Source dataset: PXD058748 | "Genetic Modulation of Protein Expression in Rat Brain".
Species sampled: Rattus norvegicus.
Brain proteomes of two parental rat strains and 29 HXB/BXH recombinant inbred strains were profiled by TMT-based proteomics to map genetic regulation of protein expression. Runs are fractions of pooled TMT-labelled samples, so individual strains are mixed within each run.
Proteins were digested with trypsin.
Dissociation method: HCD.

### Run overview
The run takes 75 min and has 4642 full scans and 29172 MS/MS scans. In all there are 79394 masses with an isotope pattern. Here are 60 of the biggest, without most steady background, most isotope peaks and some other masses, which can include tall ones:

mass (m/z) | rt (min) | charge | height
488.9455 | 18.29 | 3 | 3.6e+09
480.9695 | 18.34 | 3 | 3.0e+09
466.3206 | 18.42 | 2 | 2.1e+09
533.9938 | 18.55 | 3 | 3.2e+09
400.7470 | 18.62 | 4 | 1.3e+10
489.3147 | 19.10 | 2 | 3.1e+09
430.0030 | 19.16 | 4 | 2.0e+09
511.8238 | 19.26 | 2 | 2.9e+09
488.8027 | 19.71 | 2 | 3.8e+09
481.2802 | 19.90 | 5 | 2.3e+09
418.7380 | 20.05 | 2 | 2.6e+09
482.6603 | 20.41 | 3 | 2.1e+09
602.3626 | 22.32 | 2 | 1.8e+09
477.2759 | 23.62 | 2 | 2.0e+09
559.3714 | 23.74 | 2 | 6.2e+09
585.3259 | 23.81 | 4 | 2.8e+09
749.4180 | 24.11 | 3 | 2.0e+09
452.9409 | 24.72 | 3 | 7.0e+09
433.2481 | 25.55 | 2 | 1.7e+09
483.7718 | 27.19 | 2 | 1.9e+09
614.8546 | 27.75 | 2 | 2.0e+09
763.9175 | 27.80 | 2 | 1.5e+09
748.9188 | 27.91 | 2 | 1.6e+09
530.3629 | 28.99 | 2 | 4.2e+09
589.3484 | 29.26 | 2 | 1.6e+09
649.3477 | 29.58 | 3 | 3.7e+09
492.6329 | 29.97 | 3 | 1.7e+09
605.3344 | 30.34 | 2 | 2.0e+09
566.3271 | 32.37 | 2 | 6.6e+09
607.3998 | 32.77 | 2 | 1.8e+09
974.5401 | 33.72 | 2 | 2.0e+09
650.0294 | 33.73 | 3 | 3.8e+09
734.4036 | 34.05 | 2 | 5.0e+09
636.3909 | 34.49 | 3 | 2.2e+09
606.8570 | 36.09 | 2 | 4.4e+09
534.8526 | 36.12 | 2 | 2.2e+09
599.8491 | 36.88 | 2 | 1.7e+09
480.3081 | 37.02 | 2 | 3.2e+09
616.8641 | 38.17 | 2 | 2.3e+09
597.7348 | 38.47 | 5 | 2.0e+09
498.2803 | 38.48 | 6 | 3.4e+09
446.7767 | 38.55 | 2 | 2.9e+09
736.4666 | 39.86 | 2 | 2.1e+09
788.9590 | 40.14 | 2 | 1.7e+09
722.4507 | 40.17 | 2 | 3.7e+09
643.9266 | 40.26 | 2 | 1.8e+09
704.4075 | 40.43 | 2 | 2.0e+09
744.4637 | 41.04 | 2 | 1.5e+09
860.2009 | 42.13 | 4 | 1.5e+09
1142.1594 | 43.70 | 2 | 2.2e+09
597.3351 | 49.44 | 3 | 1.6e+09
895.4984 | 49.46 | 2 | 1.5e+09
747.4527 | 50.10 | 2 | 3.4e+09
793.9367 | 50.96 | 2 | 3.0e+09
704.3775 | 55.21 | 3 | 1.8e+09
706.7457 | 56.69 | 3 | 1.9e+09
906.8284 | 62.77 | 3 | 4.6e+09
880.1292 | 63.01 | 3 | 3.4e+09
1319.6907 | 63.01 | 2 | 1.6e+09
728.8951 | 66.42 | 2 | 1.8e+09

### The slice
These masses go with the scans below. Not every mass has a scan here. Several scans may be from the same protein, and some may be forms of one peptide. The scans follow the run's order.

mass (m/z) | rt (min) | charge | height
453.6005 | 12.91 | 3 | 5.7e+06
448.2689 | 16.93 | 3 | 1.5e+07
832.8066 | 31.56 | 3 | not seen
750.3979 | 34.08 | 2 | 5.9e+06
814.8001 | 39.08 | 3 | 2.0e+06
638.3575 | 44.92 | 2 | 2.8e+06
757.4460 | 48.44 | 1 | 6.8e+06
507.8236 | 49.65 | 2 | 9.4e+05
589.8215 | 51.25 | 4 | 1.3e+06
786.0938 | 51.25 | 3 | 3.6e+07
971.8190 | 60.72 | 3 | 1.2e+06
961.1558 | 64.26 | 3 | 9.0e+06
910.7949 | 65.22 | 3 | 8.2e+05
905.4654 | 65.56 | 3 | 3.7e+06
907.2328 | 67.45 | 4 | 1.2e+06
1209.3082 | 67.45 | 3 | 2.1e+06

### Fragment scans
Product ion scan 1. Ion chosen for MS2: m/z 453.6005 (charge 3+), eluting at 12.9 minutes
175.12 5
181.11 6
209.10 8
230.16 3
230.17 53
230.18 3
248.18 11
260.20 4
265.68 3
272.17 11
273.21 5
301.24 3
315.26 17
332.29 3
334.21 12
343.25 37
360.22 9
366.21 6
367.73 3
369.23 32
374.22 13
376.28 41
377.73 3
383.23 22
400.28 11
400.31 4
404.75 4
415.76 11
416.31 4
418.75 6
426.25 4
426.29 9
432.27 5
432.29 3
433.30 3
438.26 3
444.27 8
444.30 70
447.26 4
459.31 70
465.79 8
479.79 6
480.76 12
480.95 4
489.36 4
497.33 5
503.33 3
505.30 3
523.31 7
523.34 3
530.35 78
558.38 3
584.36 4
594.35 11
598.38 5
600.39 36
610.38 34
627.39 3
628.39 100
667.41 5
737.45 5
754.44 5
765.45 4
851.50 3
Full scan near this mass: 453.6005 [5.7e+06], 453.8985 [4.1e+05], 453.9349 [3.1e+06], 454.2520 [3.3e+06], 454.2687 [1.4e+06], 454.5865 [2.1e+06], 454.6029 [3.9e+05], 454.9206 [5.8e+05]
Rank 1: [TMT6plex]-ITPSHAM[Oxidation]K[TMT6plex] [99%]
Source protein: Small nuclear ribonucleoprotein polypeptide B2 (Snrpb2, A0ABK0KZ46)
Assignments:
175.12 5 unknown
181.11 6 int(HA-CO)
209.10 8 int(HA)
230.16 3 unknown
230.17 53 intact tag
230.18 3 unknown
248.18 11 unknown
260.20 4 unknown
265.68 3 unknown
272.17 11 unknown
273.21 5 unknown
301.24 3 unknown
315.26 17 a1
332.29 3 unknown
334.21 12 y4-CH4SO++
343.25 37 b1
360.22 9 unknown
366.21 6 y4++
367.73 3 unknown
369.23 32 unknown
374.22 13 b5-H2O++
376.28 41 y1
377.73 3 unknown
383.23 22 b5++
400.28 11 unknown
400.31 4 unknown
404.75 4 unknown
415.76 11 unknown
416.31 4 a2
418.75 6 b6++
426.25 4 unknown
426.29 9 b2-H2O
432.27 5 precursor-CH4SO+++
432.29 3 unknown
433.30 3 unknown
438.26 3 unknown
444.27 8 unknown
444.30 70 b2
447.26 4 unknown
459.31 70 y2-CH4SO
465.79 8 unknown
479.79 6 unknown
480.76 12 unknown
480.95 4 unknown
489.36 4 unknown
497.33 5 unknown
503.33 3 unknown
505.30 3 y2-H2O
523.31 7 y2
523.34 3 b3-H2O
530.35 78 y3-CH4SO
558.38 3 unknown
584.36 4 unknown
594.35 11 y3
598.38 5 unknown
600.39 36 a4
610.38 34 b4-H2O
627.39 3 unknown
628.39 100 b4
667.41 5 y4-CH4SO
737.45 5 a5
754.44 5 y5-CH4SO
765.45 4 b5
851.50 3 y6-CH4SO

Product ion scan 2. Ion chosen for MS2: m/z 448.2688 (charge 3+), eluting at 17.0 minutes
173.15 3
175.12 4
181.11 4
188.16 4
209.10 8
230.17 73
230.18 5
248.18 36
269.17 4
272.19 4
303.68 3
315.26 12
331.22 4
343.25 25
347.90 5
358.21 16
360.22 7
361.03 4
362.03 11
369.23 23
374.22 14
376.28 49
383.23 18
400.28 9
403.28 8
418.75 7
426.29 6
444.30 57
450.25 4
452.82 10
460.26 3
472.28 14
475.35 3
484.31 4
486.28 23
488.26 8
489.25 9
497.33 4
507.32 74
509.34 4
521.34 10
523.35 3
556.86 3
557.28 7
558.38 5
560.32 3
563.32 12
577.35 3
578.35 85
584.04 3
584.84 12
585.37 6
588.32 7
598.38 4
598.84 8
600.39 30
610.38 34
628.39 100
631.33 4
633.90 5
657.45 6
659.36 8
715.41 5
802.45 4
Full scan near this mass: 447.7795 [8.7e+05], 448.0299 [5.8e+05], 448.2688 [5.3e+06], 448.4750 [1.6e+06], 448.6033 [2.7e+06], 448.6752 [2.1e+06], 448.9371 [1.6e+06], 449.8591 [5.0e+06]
Against scan 1, the neutral mass is about 16.00 Da lighter. Shared peaks include scan 1's b1, b2, b4, b5++, b6++ and y1. Shifted by that mass, divided by the ion's charge: scan 1's y2 to 507.32, y3 to 578.35, y4++ to 358.21.
Rank 1: [TMT6plex]-ITPSHAMK[TMT6plex] [99%]
Source protein: Small nuclear ribonucleoprotein polypeptide B2 (Snrpb2, A0ABK0KZ46)
Assignments:
173.15 3 unknown
175.12 4 unknown
181.11 4 int(HA-CO)
188.16 4 unknown
209.10 8 int(HA)
230.17 73 intact tag
230.18 5 unknown
248.18 36 unknown
269.17 4 unknown
272.19 4 unknown
303.68 3 unknown
315.26 12 a1
331.22 4 unknown
343.25 25 b1
347.90 5 unknown
358.21 16 y4++
360.22 7 unknown
361.03 4 unknown
362.03 11 unknown
369.23 23 unknown
374.22 14 b5-H2O++
376.28 49 y1
383.23 18 b5++
400.28 9 unknown
403.28 8 unknown
418.75 7 b6++
426.29 6 b2-H2O
444.30 57 b2
450.25 4 y6++
452.82 10 unknown
460.26 3 unknown
472.28 14 unknown
475.35 3 unknown
484.31 4 unknown
486.28 23 unknown
488.26 8 unknown
489.25 9 unknown
497.33 4 unknown
507.32 74 y2
509.34 4 unknown
521.34 10 unknown
523.35 3 b3-H2O
556.86 3 unknown
557.28 7 unknown
558.38 5 unknown
560.32 3 unknown
563.32 12 unknown
577.35 3 unknown
578.35 85 y3
584.04 3 unknown
584.84 12 unknown
585.37 6 unknown
588.32 7 unknown
598.38 4 unknown
598.84 8 unknown
600.39 30 a4
610.38 34 b4-H2O
628.39 100 b4
631.33 4 unknown
633.90 5 unknown
657.45 6 unknown
659.36 8 unknown
715.41 5 y4
802.45 4 y5

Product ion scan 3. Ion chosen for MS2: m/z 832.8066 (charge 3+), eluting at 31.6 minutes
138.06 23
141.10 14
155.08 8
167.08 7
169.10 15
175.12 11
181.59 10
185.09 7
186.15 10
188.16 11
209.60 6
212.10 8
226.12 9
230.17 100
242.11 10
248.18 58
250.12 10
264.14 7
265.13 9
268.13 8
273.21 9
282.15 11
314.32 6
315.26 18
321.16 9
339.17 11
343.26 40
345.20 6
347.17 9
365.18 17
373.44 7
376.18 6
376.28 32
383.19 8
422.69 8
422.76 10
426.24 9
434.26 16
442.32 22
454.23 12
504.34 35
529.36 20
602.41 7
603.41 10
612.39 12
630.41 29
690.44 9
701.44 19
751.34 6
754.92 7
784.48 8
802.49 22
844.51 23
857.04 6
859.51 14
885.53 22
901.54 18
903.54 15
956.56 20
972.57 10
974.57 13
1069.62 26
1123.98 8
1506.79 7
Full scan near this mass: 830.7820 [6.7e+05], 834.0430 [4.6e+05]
Rank 1: [TMT6plex]-LVSTATTAPPSTAPAGPGSVQK[TMT6plex] [99%]
Source protein: Transcription initiation factor TFIID subunit 6 (Taf6, Q63801)
Assignments:
138.06 23 unknown
141.10 14 int(AP-CO)
155.08 8 int(GP)
167.08 7 int(PS-H2O)
169.10 15 int(AP)
175.12 11 unknown
181.59 10 unknown
185.09 7 int(PS)
186.15 10 unknown
188.16 11 unknown
209.60 6 unknown
212.10 8 int(GPG)
226.12 9 int(PAG)
230.17 100 intact tag
242.11 10 int(PGS)
248.18 58 unknown
250.12 10 unknown
264.14 7 int(PPS-H2O)
265.13 9 unknown
268.13 8 unknown
273.21 9 unknown
282.15 11 int(PPS)
314.32 6 unknown
315.26 18 a1
321.16 9 unknown
339.17 11 unknown
343.26 40 b1
345.20 6 unknown
347.17 9 unknown
365.18 17 unknown
373.44 7 unknown
376.18 6 unknown
376.28 32 y1
383.19 8 int(PPST)
422.69 8 unknown
422.76 10 y6++
426.24 9 unknown
434.26 16 unknown
442.32 22 b2
454.23 12 int(PPSTA)
504.34 35 y2
529.36 20 b3
602.41 7 a4
603.41 10 y3
612.39 12 b4-H2O
630.41 29 b4
690.44 9 y4
701.44 19 b5
751.34 6 unknown
754.92 7 unknown
784.48 8 b6-H2O
802.49 22 b6
844.51 23 y6
857.04 6 unknown
859.51 14 unknown
885.53 22 b7-H2O
901.54 18 y7
903.54 15 b7
956.56 20 b8-H2O
972.57 10 y8
974.57 13 b8
1069.62 26 y9
1123.98 8 unknown
1506.79 7 unknown

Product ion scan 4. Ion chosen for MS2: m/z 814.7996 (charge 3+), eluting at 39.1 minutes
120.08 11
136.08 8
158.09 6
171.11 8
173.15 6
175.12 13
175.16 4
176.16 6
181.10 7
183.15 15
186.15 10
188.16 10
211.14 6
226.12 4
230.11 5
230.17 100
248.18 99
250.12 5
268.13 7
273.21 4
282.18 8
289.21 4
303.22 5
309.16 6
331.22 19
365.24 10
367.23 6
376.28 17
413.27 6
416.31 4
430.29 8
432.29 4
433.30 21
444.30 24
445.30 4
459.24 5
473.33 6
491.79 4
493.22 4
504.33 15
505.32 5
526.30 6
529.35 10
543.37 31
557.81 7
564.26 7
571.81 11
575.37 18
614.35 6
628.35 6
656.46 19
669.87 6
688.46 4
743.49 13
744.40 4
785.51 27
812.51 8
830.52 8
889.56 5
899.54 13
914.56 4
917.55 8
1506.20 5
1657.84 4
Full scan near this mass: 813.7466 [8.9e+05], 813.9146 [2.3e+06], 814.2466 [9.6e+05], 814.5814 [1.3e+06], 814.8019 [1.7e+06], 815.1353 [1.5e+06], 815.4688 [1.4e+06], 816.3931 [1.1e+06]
Rank 1: [TMT6plex]-TLVLSSSPTSPTQEPLAAGK[TMT6plex] [99%]
Source protein: Rab-3A-interacting protein (Rab3ip, Q62739)
Assignments:
120.08 11 unknown
136.08 8 unknown
158.09 6 unknown
171.11 8 unknown
173.15 6 unknown
175.12 13 unknown
175.16 4 unknown
176.16 6 unknown
181.10 7 unknown
183.15 15 unknown
186.15 10 unknown
188.16 10 unknown
211.14 6 unknown
226.12 4 unknown
230.11 5 unknown
230.17 100 intact tag
248.18 99 unknown
250.12 5 unknown
268.13 7 unknown
273.21 4 unknown
282.18 8 int(PLA)
289.21 4 unknown
303.22 5 a1
309.16 6 unknown
331.22 19 b1
365.24 10 unknown
367.23 6 unknown
376.28 17 y1
413.27 6 int(LVLS)
416.31 4 a2
430.29 8 unknown
432.29 4 unknown
433.30 21 y2
444.30 24 b2
445.30 4 unknown
459.24 5 unknown
473.33 6 unknown
491.79 4 unknown
493.22 4 unknown
504.33 15 y3
505.32 5 unknown
526.30 6 unknown
529.35 10 unknown
543.37 31 b3
557.81 7 unknown
564.26 7 unknown
571.81 11 unknown
575.37 18 y4
614.35 6 unknown
628.35 6 unknown
656.46 19 b4
669.87 6 unknown
688.46 4 y5
743.49 13 b5
744.40 4 unknown
785.51 27 y6
812.51 8 b6-H2O
830.52 8 b6
889.56 5 a7
899.54 13 b7-H2O
914.56 4 y7
917.55 8 b7
1506.20 5 unknown
1657.84 4 unknown

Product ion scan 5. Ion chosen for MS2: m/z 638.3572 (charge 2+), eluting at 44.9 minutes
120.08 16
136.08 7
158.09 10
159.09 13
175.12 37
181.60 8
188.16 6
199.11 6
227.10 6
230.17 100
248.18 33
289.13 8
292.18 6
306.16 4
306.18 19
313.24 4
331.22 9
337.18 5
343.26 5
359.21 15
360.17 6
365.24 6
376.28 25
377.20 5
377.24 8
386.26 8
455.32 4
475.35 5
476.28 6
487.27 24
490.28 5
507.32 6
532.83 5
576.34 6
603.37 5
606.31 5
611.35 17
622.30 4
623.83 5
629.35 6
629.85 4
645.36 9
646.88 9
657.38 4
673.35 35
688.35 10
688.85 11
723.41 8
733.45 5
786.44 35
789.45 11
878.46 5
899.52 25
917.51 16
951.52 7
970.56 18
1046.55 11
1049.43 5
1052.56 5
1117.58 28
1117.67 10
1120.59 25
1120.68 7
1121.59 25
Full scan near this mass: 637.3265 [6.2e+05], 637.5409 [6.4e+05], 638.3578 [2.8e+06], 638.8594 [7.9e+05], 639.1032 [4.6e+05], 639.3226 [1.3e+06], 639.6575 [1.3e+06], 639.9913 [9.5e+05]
Rank 1: [TMT6plex]-EQWLLAMR [99%]
Source protein: Spectrin, beta, non-erythrocytic 4 (Sptbn4, A0A0G2K677)
Assignments:
120.08 16 unknown
136.08 7 unknown
158.09 10 y1-NH3
159.09 13 imm(W)
175.12 37 y1
181.60 8 unknown
188.16 6 unknown
199.11 6 unknown
227.10 6 unknown
230.17 100 intact tag
248.18 33 unknown
289.13 8 y2-NH3
292.18 6 unknown
306.16 4 y2
306.18 19 unknown
313.24 4 unknown
331.22 9 a1
337.18 5 unknown
343.26 5 unknown
359.21 15 b1
360.17 6 y3-NH3
365.24 6 unknown
376.28 25 unknown
377.20 5 y3
377.24 8 unknown
386.26 8 unknown
455.32 4 unknown
475.35 5 unknown
476.28 6 unknown
487.27 24 b2
490.28 5 y4
507.32 6 unknown
532.83 5 unknown
576.34 6 unknown
603.37 5 y5
606.31 5 unknown
611.35 17 unknown
622.30 4 unknown
623.83 5 unknown
629.35 6 precursor-H2O++
629.85 4 precursor-NH3++
645.36 9 a3
646.88 9 unknown
657.38 4 unknown
673.35 35 b3
688.35 10 unknown
688.85 11 unknown
723.41 8 unknown
733.45 5 unknown
786.44 35 b4
789.45 11 y6
878.46 5 unknown
899.52 25 b5
917.51 16 y7
951.52 7 unknown
970.56 18 b6
1046.55 11 unknown
1049.43 5 unknown
1052.56 5 unknown
1117.58 28 unknown
1117.67 10 unknown
1120.59 25 unknown
1120.68 7 unknown
1121.59 25 unknown

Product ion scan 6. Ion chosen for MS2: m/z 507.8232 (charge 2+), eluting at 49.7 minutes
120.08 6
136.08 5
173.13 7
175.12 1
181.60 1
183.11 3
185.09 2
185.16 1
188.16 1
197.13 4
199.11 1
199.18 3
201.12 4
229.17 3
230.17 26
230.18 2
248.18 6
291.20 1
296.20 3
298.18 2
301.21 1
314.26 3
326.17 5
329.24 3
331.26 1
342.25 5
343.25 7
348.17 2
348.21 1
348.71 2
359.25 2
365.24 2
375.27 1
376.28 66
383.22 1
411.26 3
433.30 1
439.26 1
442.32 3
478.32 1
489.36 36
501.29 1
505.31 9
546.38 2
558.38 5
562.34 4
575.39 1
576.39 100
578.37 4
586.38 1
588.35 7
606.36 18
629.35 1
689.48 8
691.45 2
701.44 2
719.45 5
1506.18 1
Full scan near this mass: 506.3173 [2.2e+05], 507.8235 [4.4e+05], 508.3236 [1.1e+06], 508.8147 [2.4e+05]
Rank 1: [Acetyl]-AALLVEK[TMT6plex] [60%] / [Acetyl]-AAILVEK[TMT6plex] [15%]
Source protein: Lamin B2 (Lmnb2, A0A8I6A308), if the peptide is right
Assignments, assuming the first:
120.08 6 unknown
136.08 5 unknown
173.13 7 unknown
175.12 1 unknown
181.60 1 unknown
183.11 3 unknown
185.09 2 b2
185.16 1 unknown
188.16 1 unknown
197.13 4 unknown
199.11 1 unknown
199.18 3 unknown
201.12 4 unknown
229.17 3 unknown
230.17 26 intact tag
230.18 2 unknown
248.18 6 unknown
291.20 1 unknown
296.20 3 unknown
298.18 2 b3
301.21 1 unknown
314.26 3 unknown
326.17 5 unknown
329.24 3 unknown
331.26 1 unknown
342.25 5 unknown
343.25 7 unknown
348.17 2 unknown
348.21 1 unknown
348.71 2 unknown
359.25 2 y1-NH3
365.24 2 unknown
375.27 1 unknown
376.28 66 y1
383.22 1 unknown
411.26 3 b4
433.30 1 unknown
439.26 1 unknown
442.32 3 unknown
478.32 1 unknown
489.36 36 unknown
501.29 1 unknown
505.31 9 y2
546.38 2 unknown
558.38 5 unknown
562.34 4 unknown
575.39 1 unknown
576.39 100 unknown
578.37 4 unknown
586.38 1 y3-H2O
588.35 7 unknown
606.36 18 unknown
629.35 1 unknown
689.48 8 unknown
691.45 2 unknown
701.44 2 unknown
719.45 5 unknown
1506.18 1 unknown

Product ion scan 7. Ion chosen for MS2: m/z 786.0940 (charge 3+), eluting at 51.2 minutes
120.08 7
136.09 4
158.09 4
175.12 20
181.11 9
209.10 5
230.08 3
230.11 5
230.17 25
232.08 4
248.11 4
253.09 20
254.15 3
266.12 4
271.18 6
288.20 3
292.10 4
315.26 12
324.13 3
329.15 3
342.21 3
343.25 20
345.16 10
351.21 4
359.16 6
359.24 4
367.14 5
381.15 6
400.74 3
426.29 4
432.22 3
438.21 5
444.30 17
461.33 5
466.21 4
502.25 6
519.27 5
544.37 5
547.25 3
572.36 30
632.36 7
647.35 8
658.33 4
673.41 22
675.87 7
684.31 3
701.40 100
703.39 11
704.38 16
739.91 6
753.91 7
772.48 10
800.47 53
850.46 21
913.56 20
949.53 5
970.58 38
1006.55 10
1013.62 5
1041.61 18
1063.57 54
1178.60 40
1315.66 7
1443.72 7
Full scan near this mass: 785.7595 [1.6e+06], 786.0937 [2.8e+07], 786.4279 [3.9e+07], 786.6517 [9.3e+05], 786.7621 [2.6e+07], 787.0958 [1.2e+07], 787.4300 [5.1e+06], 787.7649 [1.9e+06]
Rank 1: [TMT6plex]-ITQEVLGAHDGGVFALC[Carbamidomethyl]ALR [99%]
Source protein: EMAP like 2 (Eml2, A0A8L2QPN8)
Assignments:
120.08 7 imm(F)
136.09 4 unknown
158.09 4 y1-NH3
175.12 20 y1
181.11 9 int(AH-CO)
209.10 5 int(AH)
230.08 3 int(DGG)
230.11 5 int(TQ)
230.17 25 intact tag
232.08 4 int(C[Carbamidomethyl]A)
248.11 4 unknown
253.09 20 int(HD)
254.15 3 unknown
266.12 4 int(GAH)
271.18 6 y2-NH3
288.20 3 y2
292.10 4 unknown
315.26 12 a1
324.13 3 int(AHD)
329.15 3 int(DGGV)
342.21 3 y3-NH3
343.25 20 b1
345.16 10 int(ALC[Carbamidomethyl])
351.21 4 unknown
359.16 6 int(TQE)
359.24 4 y3
367.14 5 int(HDGG)
381.15 6 int(GAHD)
400.74 3 unknown
426.29 4 b2-H2O
432.22 3 unknown
438.21 5 unknown
444.30 17 b2
461.33 5 unknown
466.21 4 unknown
502.25 6 y4-NH3
519.27 5 y4
544.37 5 a3
547.25 3 unknown
572.36 30 b3
632.36 7 y5
647.35 8 b10++
658.33 4 y12++
673.41 22 a4
675.87 7 b11++
684.31 3 unknown
701.40 100 b4
703.39 11 y6
704.38 16 b12++
739.91 6 unknown
753.91 7 b13++
772.48 10 a5
800.47 53 b5
850.46 21 y7
913.56 20 b6
949.53 5 y8
970.58 38 b7
1006.55 10 y9
1013.62 5 a8
1041.61 18 b8
1063.57 54 y10
1178.60 40 y11
1315.66 7 y12
1443.72 7 y14

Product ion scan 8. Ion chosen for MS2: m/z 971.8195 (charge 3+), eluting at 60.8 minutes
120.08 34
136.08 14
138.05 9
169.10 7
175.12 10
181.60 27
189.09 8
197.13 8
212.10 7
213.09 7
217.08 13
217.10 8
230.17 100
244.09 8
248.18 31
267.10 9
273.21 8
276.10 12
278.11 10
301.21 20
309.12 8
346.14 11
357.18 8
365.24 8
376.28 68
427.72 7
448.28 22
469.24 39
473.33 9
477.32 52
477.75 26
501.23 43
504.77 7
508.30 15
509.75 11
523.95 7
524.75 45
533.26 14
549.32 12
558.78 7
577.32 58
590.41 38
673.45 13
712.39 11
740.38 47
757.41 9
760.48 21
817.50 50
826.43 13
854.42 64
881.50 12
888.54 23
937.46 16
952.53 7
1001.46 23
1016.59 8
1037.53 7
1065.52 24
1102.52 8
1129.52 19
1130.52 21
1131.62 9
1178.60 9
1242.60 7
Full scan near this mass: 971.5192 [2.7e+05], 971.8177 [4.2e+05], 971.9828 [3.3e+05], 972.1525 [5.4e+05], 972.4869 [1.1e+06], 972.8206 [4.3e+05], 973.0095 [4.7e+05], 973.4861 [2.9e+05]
Rank 1: [TMT6plex]-AFEYNM[Oxidation]QIFSELDQAGSM[Oxidation]LTK[TMT6plex] [99%]
Source protein: Heme oxygenase 2 (Hmox2, P23711)
Assignments:
120.08 34 imm(F)
136.08 14 imm(Y)
138.05 9 unknown
169.10 7 unknown
175.12 10 unknown
181.60 27 unknown
189.09 8 unknown
197.13 8 unknown
212.10 7 unknown
213.09 7 unknown
217.08 13 unknown
217.10 8 unknown
230.17 100 intact tag
244.09 8 unknown
248.18 31 unknown
267.10 9 unknown
273.21 8 a1
276.10 12 unknown
278.11 10 unknown
301.21 20 b1
309.12 8 unknown
346.14 11 unknown
357.18 8 int(LDQ)
365.24 8 unknown
376.28 68 y1
427.72 7 unknown
448.28 22 b2
469.24 39 unknown
473.33 9 unknown
477.32 52 y2
477.75 26 unknown
501.23 43 unknown
504.77 7 unknown
508.30 15 unknown
509.75 11 unknown
523.95 7 unknown
524.75 45 unknown
533.26 14 unknown
549.32 12 a3
558.78 7 unknown
577.32 58 b3
590.41 38 y3
673.45 13 y4-CH4SO
712.39 11 a4
740.38 47 b4
757.41 9 unknown
760.48 21 y5-CH4SO
817.50 50 y6-CH4SO
826.43 13 a5
854.42 64 b5
881.50 12 y6
888.54 23 y7-CH4SO
937.46 16 b6-CH4SO
952.53 7 y7
1001.46 23 b6
1016.59 8 y8-CH4SO
1037.53 7 unknown
1065.52 24 b7-CH4SO
1102.52 8 unknown
1129.52 19 b7
1130.52 21 b7 isotope
1131.62 9 y9-CH4SO
1178.60 9 b8-CH4SO
1242.60 7 b8

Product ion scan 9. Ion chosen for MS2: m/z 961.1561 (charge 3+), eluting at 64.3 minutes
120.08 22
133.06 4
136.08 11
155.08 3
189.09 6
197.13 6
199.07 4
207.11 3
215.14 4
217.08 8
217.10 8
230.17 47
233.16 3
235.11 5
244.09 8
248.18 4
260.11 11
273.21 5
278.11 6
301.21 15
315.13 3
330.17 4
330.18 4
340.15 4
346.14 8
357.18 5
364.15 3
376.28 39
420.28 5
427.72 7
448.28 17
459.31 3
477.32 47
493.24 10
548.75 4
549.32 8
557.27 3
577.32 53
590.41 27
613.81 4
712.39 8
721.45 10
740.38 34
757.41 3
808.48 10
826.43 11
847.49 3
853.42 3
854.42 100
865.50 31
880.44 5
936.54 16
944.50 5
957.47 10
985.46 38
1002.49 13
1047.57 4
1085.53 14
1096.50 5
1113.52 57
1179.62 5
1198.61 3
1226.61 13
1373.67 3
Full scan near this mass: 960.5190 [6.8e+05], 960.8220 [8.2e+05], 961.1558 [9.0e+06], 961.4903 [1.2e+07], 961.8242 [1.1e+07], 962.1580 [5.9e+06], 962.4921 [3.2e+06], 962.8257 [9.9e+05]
Against scan 8, the neutral mass is about 31.99 Da lighter. Recurring here: scan 8's b1, b2, b3, b4, b5, y1, y2 and y3.
Rank 1: [TMT6plex]-AFEYNMQIFSELDQAGSMLTK[TMT6plex] [99%]
Source protein: Heme oxygenase 2 (Hmox2, P23711)
Assignments:
120.08 22 imm(F)
133.06 4 unknown
136.08 11 imm(Y)
155.08 3 unknown
189.09 6 int(SE-CO)
197.13 6 int(LT-H2O)
199.07 4 int(SE-H2O)
207.11 3 int(FS-CO)
215.14 4 int(LT)
217.08 8 int(SE)
217.10 8 int(FS-H2O)
230.17 47 intact tag
233.16 3 unknown
235.11 5 int(FS)
244.09 8 int(DQ)
248.18 4 unknown
260.11 11 int(MQ)
273.21 5 a1
278.11 6 int(YN)
301.21 15 b1
315.13 3 int(DQA)
330.17 4 int(SEL)
330.18 4 unknown
340.15 4 unknown
346.14 8 int(FSE-H2O)
357.18 5 int(LDQ)
364.15 3 int(FSE)
376.28 39 y1
420.28 5 a2
427.72 7 unknown
448.28 17 b2
459.31 3 y2-H2O
477.32 47 y2
493.24 10 unknown
548.75 4 unknown
549.32 8 a3
557.27 3 unknown
577.32 53 b3
590.41 27 y3
613.81 4 unknown
712.39 8 a4
721.45 10 y4
740.38 34 b4
757.41 3 unknown
808.48 10 y5
826.43 11 a5
847.49 3 y6-H2O
853.42 3 unknown
854.42 100 b5
865.50 31 y6
880.44 5 unknown
936.54 16 y7
944.50 5 unknown
957.47 10 a6
985.46 38 b6
1002.49 13 unknown
1047.57 4 y8-NH3
1085.53 14 a7
1096.50 5 b7-NH3
1113.52 57 b7
1179.62 5 y9
1198.61 3 a8
1226.61 13 b8
1373.67 3 b9

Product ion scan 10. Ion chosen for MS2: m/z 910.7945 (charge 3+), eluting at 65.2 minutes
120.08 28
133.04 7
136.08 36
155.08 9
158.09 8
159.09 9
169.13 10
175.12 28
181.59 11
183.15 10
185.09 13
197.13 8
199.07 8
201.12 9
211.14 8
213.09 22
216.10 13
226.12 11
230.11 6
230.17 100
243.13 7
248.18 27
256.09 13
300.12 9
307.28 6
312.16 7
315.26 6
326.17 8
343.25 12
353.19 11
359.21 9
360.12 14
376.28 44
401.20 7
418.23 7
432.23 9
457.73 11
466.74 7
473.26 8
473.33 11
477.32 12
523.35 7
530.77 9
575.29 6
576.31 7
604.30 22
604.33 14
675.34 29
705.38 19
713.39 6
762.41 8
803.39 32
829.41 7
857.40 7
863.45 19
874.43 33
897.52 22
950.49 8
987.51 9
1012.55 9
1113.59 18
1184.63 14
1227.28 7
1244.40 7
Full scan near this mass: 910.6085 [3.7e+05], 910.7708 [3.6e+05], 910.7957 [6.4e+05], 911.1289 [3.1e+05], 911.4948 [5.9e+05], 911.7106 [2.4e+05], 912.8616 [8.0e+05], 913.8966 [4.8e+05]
Rank 1: [TMT6plex]-ENMAQALSPDM[Oxidation]LATDLAYYLVR [99%]
Source protein: Argininosuccinate lyase (Asl, P20673)
Assignments:
120.08 28 unknown
133.04 7 unknown
136.08 36 imm(Y)
155.08 9 unknown
158.09 8 y1-NH3
159.09 9 unknown
169.13 10 unknown
175.12 28 y1
181.59 11 unknown
183.15 10 unknown
185.09 13 unknown
197.13 8 unknown
199.07 8 unknown
201.12 9 unknown
211.14 8 unknown
213.09 22 unknown
216.10 13 unknown
226.12 11 unknown
230.11 6 unknown
230.17 100 intact tag
243.13 7 unknown
248.18 27 unknown
256.09 13 unknown
300.12 9 int(SPD)
307.28 6 unknown
312.16 7 unknown
315.26 6 unknown
326.17 8 unknown
343.25 12 unknown
353.19 11 unknown
359.21 9 b1
360.12 14 int(PDM[Oxidation])
376.28 44 unknown
401.20 7 int(LATD)
418.23 7 unknown
432.23 9 unknown
457.73 11 unknown
466.74 7 unknown
473.26 8 b2
473.33 11 unknown
477.32 12 unknown
523.35 7 unknown
530.77 9 unknown
575.29 6 unknown
576.31 7 a3
604.30 22 b3
604.33 14 unknown
675.34 29 b4
705.38 19 unknown
713.39 6 y5
762.41 8 unknown
803.39 32 b5
829.41 7 unknown
857.40 7 b6-NH3
863.45 19 unknown
874.43 33 b6
897.52 22 y7
950.49 8 unknown
987.51 9 b7
1012.55 9 y8
1113.59 18 y9
1184.63 14 y10
1227.28 7 unknown
1244.40 7 unknown

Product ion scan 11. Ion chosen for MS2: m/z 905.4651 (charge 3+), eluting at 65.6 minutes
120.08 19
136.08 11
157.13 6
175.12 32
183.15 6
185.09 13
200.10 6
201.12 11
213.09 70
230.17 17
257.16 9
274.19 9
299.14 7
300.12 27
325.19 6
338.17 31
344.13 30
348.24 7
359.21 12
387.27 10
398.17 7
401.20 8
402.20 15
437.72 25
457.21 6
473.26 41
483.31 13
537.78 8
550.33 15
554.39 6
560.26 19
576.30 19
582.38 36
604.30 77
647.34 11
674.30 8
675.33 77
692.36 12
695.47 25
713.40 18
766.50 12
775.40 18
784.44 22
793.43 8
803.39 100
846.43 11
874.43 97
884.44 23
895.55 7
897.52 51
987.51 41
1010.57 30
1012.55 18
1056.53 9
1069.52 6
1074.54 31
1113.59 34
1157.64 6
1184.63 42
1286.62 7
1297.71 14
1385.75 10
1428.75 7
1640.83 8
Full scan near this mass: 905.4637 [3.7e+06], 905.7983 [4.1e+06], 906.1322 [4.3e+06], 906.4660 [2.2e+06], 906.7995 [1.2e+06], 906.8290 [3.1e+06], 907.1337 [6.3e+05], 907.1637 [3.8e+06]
Compared with scan 10, this peptide measures about 15.99 Da lighter. Recurring here: that scan's b6, b7, y1, y5, y7, y8, y9 and y10.
Rank 1: [TMT6plex]-ENMAQALSPDMLATDLAYYLVR [99%]
Source protein: Argininosuccinate lyase (Asl, P20673)
Assignments:
120.08 19 unknown
136.08 11 imm(Y)
157.13 6 unknown
175.12 32 y1
183.15 6 unknown
185.09 13 int(SP)
200.10 6 int(AQ)
201.12 11 int(LS)
213.09 70 int(PD)
230.17 17 intact tag
257.16 9 y2-NH3
274.19 9 y2
299.14 7 unknown
300.12 27 int(SPD)
325.19 6 unknown
338.17 31 unknown
344.13 30 int(PDM)
348.24 7 unknown
359.21 12 b1
387.27 10 y3
398.17 7 int(AYY)
401.20 8 int(LATD)
402.20 15 unknown
437.72 25 unknown
457.21 6 int(PDML)
473.26 41 b2
483.31 13 unknown
537.78 8 unknown
550.33 15 y4
554.39 6 unknown
560.26 19 unknown
576.30 19 a3
582.38 36 unknown
604.30 77 b3
647.34 11 a4
674.30 8 unknown
675.33 77 b4
692.36 12 unknown
695.47 25 unknown
713.40 18 y5
766.50 12 unknown
775.40 18 a5
784.44 22 y6
793.43 8 unknown
803.39 100 b5
846.43 11 a6
874.43 97 b6
884.44 23 unknown
895.55 7 unknown
897.52 51 y7
987.51 41 b7
1010.57 30 unknown
1012.55 18 y8
1056.53 9 b8-H2O
1069.52 6 unknown
1074.54 31 b8
1113.59 34 y9
1157.64 6 unknown
1184.63 42 y10
1286.62 7 b10
1297.71 14 y11
1385.75 10 unknown
1428.75 7 y12
1640.83 8 y14

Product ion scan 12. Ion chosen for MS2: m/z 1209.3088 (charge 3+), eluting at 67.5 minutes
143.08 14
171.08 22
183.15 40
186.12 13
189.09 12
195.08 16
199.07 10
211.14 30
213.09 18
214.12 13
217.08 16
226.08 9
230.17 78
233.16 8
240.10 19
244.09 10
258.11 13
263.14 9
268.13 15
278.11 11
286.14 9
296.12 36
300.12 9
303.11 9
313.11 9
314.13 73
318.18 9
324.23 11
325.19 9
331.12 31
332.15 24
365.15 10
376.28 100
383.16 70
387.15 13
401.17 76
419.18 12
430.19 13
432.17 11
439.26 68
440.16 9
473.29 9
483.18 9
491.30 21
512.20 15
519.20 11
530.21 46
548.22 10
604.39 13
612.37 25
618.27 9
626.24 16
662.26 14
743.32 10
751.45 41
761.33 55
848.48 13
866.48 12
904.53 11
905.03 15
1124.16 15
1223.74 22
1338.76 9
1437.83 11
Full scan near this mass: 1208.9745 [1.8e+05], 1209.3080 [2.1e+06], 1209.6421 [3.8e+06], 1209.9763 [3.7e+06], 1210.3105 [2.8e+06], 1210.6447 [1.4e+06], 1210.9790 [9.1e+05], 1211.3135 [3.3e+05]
Rank 1: [Acetyl]-TSTSENVLFGMGNPLLDISAVVDK[TMT6plex]DFLDK[TMT6plex] [99%]
Source protein: Adenosine kinase (Adk, A0A0G2K6X9)
Assignments:
143.08 14 unknown
171.08 22 int(ST-H2O)
183.15 40 int(PL-CO)
186.12 13 int(NV-CO)
189.09 12 int(ST)
195.08 16 unknown
199.07 10 int(SE-H2O)
211.14 30 int(PL)
213.09 18 b2-H2O
214.12 13 int(NV)
217.08 16 int(SE)
226.08 9 int(EN-H2O)
230.17 78 intact tag
233.16 8 unknown
240.10 19 unknown
244.09 10 int(EN)
258.11 13 unknown
263.14 9 unknown
268.13 15 unknown
278.11 11 unknown
286.14 9 unknown
296.12 36 unknown
300.12 9 unknown
303.11 9 int(MGN)
313.11 9 int(SEN-H2O)
314.13 73 b3-H2O
318.18 9 int(LFG)
324.23 11 int(PLL)
325.19 9 int(NPL)
331.12 31 int(SEN)
332.15 24 b3
365.15 10 unknown
376.28 100 y1
383.16 70 unknown
387.15 13 unknown
401.17 76 b4-H2O
419.18 12 b4
430.19 13 int(SENV)
432.17 11 int(TSEN)
439.26 68 int(PLLD)
440.16 9 unknown
473.29 9 y2-H2O
483.18 9 unknown
491.30 21 y2
512.20 15 unknown
519.20 11 unknown
530.21 46 b5-H2O
548.22 10 b5
604.39 13 y3
612.37 25 y6++
618.27 9 unknown
626.24 16 unknown
662.26 14 b6
743.32 10 b7-H2O
751.45 41 y4
761.33 55 b7
848.48 13 y5-H2O
866.48 12 y5
904.53 11 y12++
905.03 15 y12++ isotope
1124.16 15 unknown
1223.74 22 y6
1338.76 9 y7
1437.83 11 y8

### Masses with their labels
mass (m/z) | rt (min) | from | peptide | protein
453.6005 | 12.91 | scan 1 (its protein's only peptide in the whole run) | [TMT6plex]-ITPSHAM[Oxidation]K[TMT6plex] | Snrpb2 (rests on one peptide)
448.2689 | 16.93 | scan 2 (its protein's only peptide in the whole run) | [TMT6plex]-ITPSHAMK[TMT6plex] | Snrpb2 (rests on one peptide)
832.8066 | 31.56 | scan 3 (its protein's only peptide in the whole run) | [TMT6plex]-LVSTATTAPPSTAPAGPGSVQK[TMT6plex] | Taf6 (rests on one peptide)
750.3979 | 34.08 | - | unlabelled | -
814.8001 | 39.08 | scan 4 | [TMT6plex]-TLVLSSSPTSPTQEPLAAGK[TMT6plex] | Rab3ip
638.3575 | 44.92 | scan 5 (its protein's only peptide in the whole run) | [TMT6plex]-EQWLLAMR | Sptbn4 (rests on one peptide)
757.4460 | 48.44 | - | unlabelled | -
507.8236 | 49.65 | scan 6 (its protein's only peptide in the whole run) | [Acetyl]-AALLVEK[TMT6plex] (uncertain) | Lmnb2, if the peptide is right (rests on one peptide)
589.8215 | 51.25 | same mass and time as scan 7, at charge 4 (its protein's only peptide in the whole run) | [TMT6plex]-ITQEVLGAHDGGVFALC[Carbamidomethyl]ALR | Eml2 (rests on one peptide)
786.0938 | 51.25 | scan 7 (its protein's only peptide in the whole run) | [TMT6plex]-ITQEVLGAHDGGVFALC[Carbamidomethyl]ALR | Eml2 (rests on one peptide)
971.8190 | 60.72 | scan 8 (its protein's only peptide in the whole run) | [TMT6plex]-AFEYNM[Oxidation]QIFSELDQAGSM[Oxidation]LTK[TMT6plex] | Hmox2 (rests on one peptide)
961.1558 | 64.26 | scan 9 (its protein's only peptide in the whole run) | [TMT6plex]-AFEYNMQIFSELDQAGSMLTK[TMT6plex] | Hmox2 (rests on one peptide)
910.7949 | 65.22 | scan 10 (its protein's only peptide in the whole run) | [TMT6plex]-ENMAQALSPDM[Oxidation]LATDLAYYLVR | Asl (rests on one peptide)
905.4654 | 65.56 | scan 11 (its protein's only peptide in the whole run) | [TMT6plex]-ENMAQALSPDMLATDLAYYLVR | Asl (rests on one peptide)
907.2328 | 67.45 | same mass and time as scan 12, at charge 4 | [Acetyl]-TSTSENVLFGMGNPLLDISAVVDK[TMT6plex]DFLDK[TMT6plex] | Adk
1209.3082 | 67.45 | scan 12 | [Acetyl]-TSTSENVLFGMGNPLLDISAVVDK[TMT6plex]DFLDK[TMT6plex] | Adk